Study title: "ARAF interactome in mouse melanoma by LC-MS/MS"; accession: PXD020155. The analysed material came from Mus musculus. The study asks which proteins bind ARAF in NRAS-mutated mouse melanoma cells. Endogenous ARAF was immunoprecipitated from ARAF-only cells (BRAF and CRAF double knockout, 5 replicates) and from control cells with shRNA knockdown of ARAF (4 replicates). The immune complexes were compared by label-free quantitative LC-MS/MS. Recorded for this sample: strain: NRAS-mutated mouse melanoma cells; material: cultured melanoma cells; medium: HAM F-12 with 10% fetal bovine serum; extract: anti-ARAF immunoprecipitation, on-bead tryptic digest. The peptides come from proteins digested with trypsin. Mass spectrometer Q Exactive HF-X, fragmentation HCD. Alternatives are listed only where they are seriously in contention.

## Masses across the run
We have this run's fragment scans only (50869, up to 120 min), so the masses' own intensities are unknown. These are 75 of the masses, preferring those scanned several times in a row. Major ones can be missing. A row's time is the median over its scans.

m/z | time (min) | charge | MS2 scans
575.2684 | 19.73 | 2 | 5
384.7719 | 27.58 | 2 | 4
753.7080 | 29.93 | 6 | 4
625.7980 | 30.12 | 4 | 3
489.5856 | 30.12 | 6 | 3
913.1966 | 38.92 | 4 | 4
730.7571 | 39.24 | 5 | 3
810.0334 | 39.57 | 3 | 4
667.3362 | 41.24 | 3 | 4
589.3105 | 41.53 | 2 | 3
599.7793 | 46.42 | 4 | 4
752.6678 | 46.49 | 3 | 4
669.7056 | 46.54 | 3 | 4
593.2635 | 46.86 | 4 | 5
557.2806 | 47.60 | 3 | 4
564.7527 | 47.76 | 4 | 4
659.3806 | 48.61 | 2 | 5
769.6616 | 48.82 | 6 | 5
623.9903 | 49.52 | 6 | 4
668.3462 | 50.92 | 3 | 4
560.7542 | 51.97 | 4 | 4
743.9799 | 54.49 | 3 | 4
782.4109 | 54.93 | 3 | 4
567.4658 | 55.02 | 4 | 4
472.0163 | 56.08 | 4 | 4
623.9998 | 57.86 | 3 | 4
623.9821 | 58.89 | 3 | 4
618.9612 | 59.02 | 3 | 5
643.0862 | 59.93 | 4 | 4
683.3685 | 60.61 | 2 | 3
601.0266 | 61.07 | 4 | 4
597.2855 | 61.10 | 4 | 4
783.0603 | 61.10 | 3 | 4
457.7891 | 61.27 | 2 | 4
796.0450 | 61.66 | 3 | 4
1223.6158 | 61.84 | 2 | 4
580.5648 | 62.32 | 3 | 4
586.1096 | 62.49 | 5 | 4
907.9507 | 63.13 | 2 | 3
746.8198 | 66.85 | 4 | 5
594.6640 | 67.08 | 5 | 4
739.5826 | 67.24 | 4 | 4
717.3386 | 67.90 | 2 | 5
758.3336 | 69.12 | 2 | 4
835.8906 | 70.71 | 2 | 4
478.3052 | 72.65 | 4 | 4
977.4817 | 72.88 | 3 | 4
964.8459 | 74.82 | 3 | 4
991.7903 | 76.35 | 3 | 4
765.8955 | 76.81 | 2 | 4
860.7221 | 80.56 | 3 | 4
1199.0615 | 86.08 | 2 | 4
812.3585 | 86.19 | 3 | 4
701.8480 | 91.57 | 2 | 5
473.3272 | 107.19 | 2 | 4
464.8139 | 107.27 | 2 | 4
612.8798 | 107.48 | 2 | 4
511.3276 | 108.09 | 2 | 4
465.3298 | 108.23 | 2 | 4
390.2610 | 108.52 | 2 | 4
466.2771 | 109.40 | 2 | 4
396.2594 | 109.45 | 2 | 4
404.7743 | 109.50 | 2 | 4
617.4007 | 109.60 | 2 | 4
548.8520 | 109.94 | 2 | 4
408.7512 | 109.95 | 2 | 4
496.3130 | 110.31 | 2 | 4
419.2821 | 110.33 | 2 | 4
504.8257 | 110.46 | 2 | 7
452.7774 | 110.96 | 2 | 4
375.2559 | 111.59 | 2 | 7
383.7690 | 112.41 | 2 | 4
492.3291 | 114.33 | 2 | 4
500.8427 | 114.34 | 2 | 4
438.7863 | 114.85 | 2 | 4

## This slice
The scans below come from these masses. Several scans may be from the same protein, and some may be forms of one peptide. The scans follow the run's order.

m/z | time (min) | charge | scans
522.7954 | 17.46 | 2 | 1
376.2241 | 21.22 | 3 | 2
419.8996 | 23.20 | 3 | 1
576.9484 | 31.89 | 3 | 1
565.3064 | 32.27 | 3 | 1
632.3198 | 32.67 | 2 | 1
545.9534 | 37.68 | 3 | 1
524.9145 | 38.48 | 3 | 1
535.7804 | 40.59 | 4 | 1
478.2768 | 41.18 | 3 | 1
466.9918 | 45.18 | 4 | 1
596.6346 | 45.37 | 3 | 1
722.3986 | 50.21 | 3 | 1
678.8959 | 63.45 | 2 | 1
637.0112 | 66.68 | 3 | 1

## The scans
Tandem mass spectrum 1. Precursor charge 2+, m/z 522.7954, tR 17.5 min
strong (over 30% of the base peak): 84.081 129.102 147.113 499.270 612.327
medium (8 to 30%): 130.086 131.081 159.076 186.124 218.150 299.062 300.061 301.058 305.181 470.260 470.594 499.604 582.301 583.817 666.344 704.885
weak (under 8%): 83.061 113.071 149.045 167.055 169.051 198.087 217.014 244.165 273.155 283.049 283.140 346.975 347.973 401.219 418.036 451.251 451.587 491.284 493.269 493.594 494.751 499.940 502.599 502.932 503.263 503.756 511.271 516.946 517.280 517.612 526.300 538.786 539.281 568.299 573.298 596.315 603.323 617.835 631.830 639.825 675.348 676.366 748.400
Peaks accounted for: 129.10 [y1-18]; 84.08 [immonium K-17]; 147.11 [y1]; 130.09 [y1-17]; 526.30 [y5]; 244.17 [y2]; 401.22 [b7^2]
Rank 1: KFKDPNAPK
Confidence in the match: 90%

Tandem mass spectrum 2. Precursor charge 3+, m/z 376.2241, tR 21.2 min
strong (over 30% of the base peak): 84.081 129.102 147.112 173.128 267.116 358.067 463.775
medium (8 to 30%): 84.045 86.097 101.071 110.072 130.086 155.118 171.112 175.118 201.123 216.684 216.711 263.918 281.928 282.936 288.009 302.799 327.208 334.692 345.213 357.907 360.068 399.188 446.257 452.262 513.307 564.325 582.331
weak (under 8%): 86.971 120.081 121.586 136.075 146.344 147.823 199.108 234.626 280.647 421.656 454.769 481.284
Peaks accounted for: 173.13 [a2]; 463.78 [y9^2]; 129.10 [y1-18]; 147.11 [y1]; 84.08 [immonium K-17]; 345.21 [y3]; 130.09 [y1-17]; 582.33 [b6]; 513.31 [y10^2]; 201.12 [b2]; 171.11 [internal VA]; 564.33 [b6-18]; 446.26 [y4]; 199.11 [internal TP]; 454.77 [y9-18^2]
Rank 1: TVARGPVTPTK
Confidence in the match: 99%

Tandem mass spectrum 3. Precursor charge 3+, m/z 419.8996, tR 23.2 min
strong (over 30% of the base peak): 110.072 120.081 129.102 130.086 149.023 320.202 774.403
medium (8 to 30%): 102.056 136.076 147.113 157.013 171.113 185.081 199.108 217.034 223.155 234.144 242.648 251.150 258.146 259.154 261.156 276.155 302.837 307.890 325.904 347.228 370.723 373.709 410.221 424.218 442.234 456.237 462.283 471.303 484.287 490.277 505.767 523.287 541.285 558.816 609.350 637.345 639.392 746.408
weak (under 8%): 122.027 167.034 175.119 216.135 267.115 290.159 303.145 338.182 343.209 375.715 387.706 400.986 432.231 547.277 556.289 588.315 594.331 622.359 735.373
Peaks accounted for: 110.07 [immonium H]; 129.10 [y1-18]; 774.40 [b6]; 120.08 [immonium F]; 130.09 [y1-17]; 147.11 [y1]; 456.24 [b7^2]; 637.35 [b5]; 609.35 [a5]; 234.14 [y2]; 484.29 [y4]; 136.08 [immonium Y]; 490.28 [b4]; 746.41 [a6]; 242.65 [y4^2]; 347.23 [y3]; 462.28 [a4]; 216.14 [y2-18]; 387.71 [b6^2]; 338.18 [internal HIS]; 303.15 [b2-17]; 556.29 [b9^2]
Rank 1: YRGLFHHISK
Confidence in the match: 99%

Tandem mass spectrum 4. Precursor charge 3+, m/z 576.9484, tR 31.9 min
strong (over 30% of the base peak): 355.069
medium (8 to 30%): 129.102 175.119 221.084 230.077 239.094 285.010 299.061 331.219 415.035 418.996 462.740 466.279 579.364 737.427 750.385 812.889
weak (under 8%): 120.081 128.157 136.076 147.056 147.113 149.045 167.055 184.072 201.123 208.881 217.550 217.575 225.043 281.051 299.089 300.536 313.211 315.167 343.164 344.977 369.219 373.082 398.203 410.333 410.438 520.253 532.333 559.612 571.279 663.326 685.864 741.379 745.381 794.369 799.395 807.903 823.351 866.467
Peaks accounted for: 175.12 [y1]; 737.43 [y6]; 750.39 [y12^2]; 579.36 [y4]; 466.28 [y3]; 230.08 [b2]; 120.08 [immonium F]; 807.90 [y13^2]; 685.86 [y11^2]; 741.38 [y12-18^2]; 866.47 [y7]; 369.22 [y6^2]; 571.28 [precursor-17^3]; 799.40 [y13-17^2]; 136.08 [immonium Y]; 520.25 [internal RSFE]
Rank 1: NDENRSFEGTLYKR
Confidence in the match: 99%

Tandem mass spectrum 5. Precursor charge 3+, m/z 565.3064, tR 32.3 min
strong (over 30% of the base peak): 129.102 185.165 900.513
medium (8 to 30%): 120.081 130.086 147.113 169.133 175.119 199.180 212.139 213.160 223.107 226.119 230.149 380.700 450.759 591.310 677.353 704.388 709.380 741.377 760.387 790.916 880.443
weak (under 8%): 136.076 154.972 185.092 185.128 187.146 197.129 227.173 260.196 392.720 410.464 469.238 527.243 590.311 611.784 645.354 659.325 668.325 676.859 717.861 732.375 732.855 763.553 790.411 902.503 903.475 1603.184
Peaks accounted for: 129.10 [y1-18]; 185.17 [a2]; 741.38 [y13^2]; 709.38 [y13-64^2]; 147.11 [y1]; 591.31 [y10-17^2]; 130.09 [y1-17]; 213.16 [b2]; 790.92 [y14^2]; 676.86 [y12^2]; 732.38 [y13-18^2]; 717.86 [b13^2]; 668.33 [b12^2]; 260.20 [y2]; 659.33 [b12-18^2]
Rank 1: LVEGPHVREM(ox)NGVLK
Confidence in the match: 98%

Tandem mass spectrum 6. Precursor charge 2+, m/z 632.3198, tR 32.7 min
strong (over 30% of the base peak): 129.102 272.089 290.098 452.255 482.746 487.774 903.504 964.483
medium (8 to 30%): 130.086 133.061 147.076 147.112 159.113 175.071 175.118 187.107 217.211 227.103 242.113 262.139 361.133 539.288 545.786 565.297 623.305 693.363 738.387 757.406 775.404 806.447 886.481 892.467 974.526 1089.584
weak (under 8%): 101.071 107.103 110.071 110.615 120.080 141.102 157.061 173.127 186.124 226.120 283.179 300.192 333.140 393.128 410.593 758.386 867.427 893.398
Peaks accounted for: 903.50 [y7]; 452.26 [y7^2]; 290.10 [b3]; 272.09 [b3-18]; 129.10 [y1-18]; 487.77 [y8^2]; 147.11 [y1]; 175.07 [b2]; 147.08 [a2]; 361.13 [b4]; 693.36 [y5]; 886.48 [y7-17]; 130.09 [y1-17]; 806.45 [y6]; 262.14 [y2]; 333.14 [a4]; 120.08 [immonium F]; 157.06 [b2-18]; 101.07 [immonium Q]
Rank 1: SSDAPLQRFDK
Confidence in the match: 99%

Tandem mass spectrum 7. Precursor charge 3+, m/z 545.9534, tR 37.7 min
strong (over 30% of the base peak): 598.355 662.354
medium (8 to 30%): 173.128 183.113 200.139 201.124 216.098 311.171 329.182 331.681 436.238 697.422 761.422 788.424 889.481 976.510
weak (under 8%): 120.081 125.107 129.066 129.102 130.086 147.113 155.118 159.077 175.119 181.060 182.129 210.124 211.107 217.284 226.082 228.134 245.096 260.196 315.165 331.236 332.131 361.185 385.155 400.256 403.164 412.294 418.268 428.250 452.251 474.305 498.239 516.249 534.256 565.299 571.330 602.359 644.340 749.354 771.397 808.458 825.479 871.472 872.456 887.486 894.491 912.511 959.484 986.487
Peaks accounted for: 788.42 [y7]; 228.13 [a3]; 474.31 [y4]; 749.35 [b7]; 602.36 [y5]; 159.08 [b2]; 175.12 [y1]; 771.40 [y7-17]; 887.49 [y8]
Rank 1: GTPHDQLVGEQTVVR
Confidence in the match: 90%

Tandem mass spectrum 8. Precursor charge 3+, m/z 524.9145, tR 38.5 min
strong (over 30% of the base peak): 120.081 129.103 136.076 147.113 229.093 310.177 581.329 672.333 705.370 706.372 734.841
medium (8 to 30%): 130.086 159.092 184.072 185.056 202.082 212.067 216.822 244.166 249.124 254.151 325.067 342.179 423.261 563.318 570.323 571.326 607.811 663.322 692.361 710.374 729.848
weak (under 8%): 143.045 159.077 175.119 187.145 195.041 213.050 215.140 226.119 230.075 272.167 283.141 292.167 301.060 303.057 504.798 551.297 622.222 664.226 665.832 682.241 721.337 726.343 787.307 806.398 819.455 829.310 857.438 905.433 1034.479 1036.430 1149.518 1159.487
Compared with scan 4, the neutral mass is about 156.10 Da lighter. The peaks in common include that scan's b2. Shifted by that mass, divided by the ion's charge: scan 4's y3 to 310.18 (y2 here), y4 to 423.26 (y3 here), y6 to 581.33 (y5 here), y7 to 710.37 (y6 here), y11^2 to 607.81 (y10^2 here).
Peaks accounted for: 120.08 [immonium F]; 129.10 [y1-18]; 310.18 [y2]; 147.11 [y1]; 581.33 [y5]; 136.08 [immonium Y]; 672.33 [y11^2]; 607.81 [y10^2]; 710.37 [y6]; 729.85 [y12^2]; 130.09 [y1-17]; 692.36 [y6-18]; 212.07 [b2-18]; 202.08 [a2]; 423.26 [y3]; 663.32 [y11-18^2]; 563.32 [y5-18]; 187.15 [internal TL-28]; 215.14 [internal TL]; 213.05 [b2-17]; 230.08 [b2]; 292.17 [y2-18]; 159.08 [internal GT]; 857.44 [y7]; 721.34 [y12-17^2]
Rank 1: NDENRSFEGTLYK
Confidence in the match: 99%

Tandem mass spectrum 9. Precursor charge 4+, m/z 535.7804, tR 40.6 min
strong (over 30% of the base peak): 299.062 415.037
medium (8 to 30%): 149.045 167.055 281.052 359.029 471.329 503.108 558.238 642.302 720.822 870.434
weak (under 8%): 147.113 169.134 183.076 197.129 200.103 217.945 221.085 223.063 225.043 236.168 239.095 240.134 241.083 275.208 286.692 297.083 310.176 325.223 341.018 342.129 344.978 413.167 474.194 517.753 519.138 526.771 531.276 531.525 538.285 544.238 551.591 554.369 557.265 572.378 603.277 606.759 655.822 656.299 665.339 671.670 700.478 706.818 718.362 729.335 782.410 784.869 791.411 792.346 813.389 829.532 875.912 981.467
Peaks accounted for: no assignments
Rank 1: no confident match

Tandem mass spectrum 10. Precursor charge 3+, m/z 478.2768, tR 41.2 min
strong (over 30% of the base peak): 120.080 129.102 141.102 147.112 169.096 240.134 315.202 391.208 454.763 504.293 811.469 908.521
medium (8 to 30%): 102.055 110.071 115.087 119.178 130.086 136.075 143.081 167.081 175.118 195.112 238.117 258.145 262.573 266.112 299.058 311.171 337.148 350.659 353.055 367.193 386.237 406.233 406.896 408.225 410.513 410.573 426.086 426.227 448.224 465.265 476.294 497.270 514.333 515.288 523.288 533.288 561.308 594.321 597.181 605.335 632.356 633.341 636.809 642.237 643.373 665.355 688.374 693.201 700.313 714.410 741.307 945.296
Peaks accounted for: 129.10 [y1-18]; 504.29 [b4]; 147.11 [y1]; 120.08 [immonium F]; 391.21 [b3]; 130.09 [y1-17]; 476.29 [a4]; 386.24 [y3-18]; 632.36 [y5]; 465.27 [y8^2]; 102.06 [immonium E]; 688.37 [b6]; 258.15 [y2-18]; 408.23 [y7-17^2]; 533.29 [y4]; 515.29 [b9^2]
Rank 1: RSFIPSLVEKEK
Confidence in the match: 99%

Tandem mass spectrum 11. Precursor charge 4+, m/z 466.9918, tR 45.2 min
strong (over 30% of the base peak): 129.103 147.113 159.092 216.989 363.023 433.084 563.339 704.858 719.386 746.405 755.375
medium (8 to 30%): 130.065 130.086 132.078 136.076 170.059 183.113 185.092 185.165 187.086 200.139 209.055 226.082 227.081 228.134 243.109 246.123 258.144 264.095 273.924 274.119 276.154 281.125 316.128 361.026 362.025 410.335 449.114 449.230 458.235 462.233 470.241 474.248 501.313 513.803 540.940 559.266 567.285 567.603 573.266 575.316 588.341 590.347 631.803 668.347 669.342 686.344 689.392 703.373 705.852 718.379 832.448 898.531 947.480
Peaks accounted for: 704.86 [y10^2]; 159.09 [immonium W]; 147.11 [y1]; 129.10 [y1-18]; 755.38 [y11^2]; 462.23 [y3]; 130.09 [y1-17]; 470.24 [y10^3]; 575.32 [y4]; 276.15 [y2]; 703.37 [y5]; 258.14 [y2-18]; 200.14 [a2]; 228.13 [b2]; 686.34 [y5-17]
Rank 1: LNQTPERWHQLWEK
Confidence in the match: 99%

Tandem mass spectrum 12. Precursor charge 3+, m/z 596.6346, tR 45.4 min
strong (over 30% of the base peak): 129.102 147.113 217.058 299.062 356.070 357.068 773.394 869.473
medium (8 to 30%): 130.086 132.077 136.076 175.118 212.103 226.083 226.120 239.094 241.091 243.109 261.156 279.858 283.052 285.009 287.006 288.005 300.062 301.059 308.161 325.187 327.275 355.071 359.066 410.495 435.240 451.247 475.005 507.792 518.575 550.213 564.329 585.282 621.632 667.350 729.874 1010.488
Peaks accounted for: 129.10 [y1-18]; 773.39 [y14^2]; 147.11 [y1]; 130.09 [y1-17]; 261.16 [y2]; 729.87 [y13^2]; 507.79 [y9^2]; 226.08 [b2-17]; 243.11 [b2]; 564.33 [y10^2]; 451.25 [y8^2]
Rank 1: NQSSEDILRDAQAVNK
Confidence in the match: 90%

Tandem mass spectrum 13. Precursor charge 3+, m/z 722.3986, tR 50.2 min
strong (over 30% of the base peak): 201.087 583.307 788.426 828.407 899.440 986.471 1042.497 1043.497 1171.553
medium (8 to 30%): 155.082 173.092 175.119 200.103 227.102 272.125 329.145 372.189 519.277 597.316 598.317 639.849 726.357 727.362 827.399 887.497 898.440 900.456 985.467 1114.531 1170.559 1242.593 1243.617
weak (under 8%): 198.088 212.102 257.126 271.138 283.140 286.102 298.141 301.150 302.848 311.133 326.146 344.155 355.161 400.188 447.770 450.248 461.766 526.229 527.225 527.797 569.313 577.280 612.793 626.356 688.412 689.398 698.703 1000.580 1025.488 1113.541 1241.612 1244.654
Relative to scan 7, this peptide measures about 529.34 Da heavier. The peaks in common include that scan's y1, y7 and y8. Shifted by that mass: scan 7's b2 to 688.41 (b6 here).
Peaks accounted for: 583.31 [b10^2]; 788.43 [y7]; 887.50 [y8]; 519.28 [b9^2]; 175.12 [y1]; 639.85 [b11^2]; 1000.58 [y9]; 689.40 [b12^2]; 688.41 [b6]; 461.77 [b8^2]
Rank 1: ILFRGTPHDQLVGEQTVVR
Confidence in the match: 90%

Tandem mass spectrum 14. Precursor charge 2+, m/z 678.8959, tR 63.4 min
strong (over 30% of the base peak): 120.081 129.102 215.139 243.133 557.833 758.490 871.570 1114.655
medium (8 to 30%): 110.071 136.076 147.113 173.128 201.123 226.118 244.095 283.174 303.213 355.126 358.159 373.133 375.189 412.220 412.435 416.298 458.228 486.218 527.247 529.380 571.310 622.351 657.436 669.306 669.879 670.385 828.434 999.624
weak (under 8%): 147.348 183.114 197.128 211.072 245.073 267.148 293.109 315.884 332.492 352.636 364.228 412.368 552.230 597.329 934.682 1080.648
Peaks accounted for: 129.10 [y1-18]; 215.14 [a2]; 1114.66 [y10]; 243.13 [b2]; 557.83 [y10^2]; 303.21 [y2]; 416.30 [y3]; 670.39 [precursor-17^2]; 529.38 [y4]; 147.11 [y1]; 669.88 [precursor-18^2]; 597.33 [b11-17^2]
Rank 1: ELSAEVQAILRK
Confidence in the match: 50%
Could also be: LESAEVQAILRK (confidence 25%); LEAEKRILQEK (confidence 5%); none of these (confidence 20%)

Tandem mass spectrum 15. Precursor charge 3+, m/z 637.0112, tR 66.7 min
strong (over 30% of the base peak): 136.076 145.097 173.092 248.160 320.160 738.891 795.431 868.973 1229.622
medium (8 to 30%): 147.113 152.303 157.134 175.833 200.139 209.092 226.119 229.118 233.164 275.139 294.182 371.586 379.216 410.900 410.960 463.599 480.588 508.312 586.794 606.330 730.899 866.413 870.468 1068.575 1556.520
Peaks accounted for: 868.97 [y15^2]; 145.10 [a2]; 738.89 [y13^2]; 795.43 [y14^2]; 320.16 [b3]; 173.09 [b2]; 248.16 [y2]; 866.41 [y7]; 147.11 [y1]; 229.12 [internal VE]; 508.31 [y4]
Rank 1: TAFLGQRGLVENDFLTK
Confidence in the match: 90%

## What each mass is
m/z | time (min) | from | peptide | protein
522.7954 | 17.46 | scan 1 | KFKDPNAPK | Hmgb1
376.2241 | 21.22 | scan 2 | TVARGPVTPTK | Mafk
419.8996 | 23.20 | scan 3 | YRGLFHHISK | Mlycd
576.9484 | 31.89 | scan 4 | NDENRSFEGTLYKR | Sbf2
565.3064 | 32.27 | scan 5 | LVEGPHVREM(ox)NGVLK | Mlycd
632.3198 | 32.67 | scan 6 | SSDAPLQRFDK | Med29
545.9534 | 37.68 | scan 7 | GTPHDQLVGEQTVVR | Sbf2
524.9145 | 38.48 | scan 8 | NDENRSFEGTLYK | Sbf2
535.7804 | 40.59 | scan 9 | not assigned | -
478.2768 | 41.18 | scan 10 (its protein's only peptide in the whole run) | RSFIPSLVEKEK | Bop1 (rests on one peptide)
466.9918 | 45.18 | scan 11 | LNQTPERWHQLWEK | Sbf2
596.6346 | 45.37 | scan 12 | NQSSEDILRDAQAVNK | Tp53bp2
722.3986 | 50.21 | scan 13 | ILFRGTPHDQLVGEQTVVR | Sbf2
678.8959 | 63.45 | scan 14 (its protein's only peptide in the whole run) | ELSAEVQAILRK (uncertain) | Marveld2, if the peptide is right (rests on one peptide)
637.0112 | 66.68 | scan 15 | TAFLGQRGLVENDFLTK | Sbf2

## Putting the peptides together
- Scans 3 and 5: 2 peptides of Malonyl-CoA decarboxylase, mitochondrial (Mlycd, Q99J39). These scans cover residues 136-145 and 168-182 of its 492 residues.
- Scans 4, 7, 8, 11, 13 and 15: 6 peptides of Myotubularin-related protein 13 (Sbf2, E9PXF8). These scans cover residues 390-406, 923-941, 1676-1689 and 1763-1776 of its 1872 residues.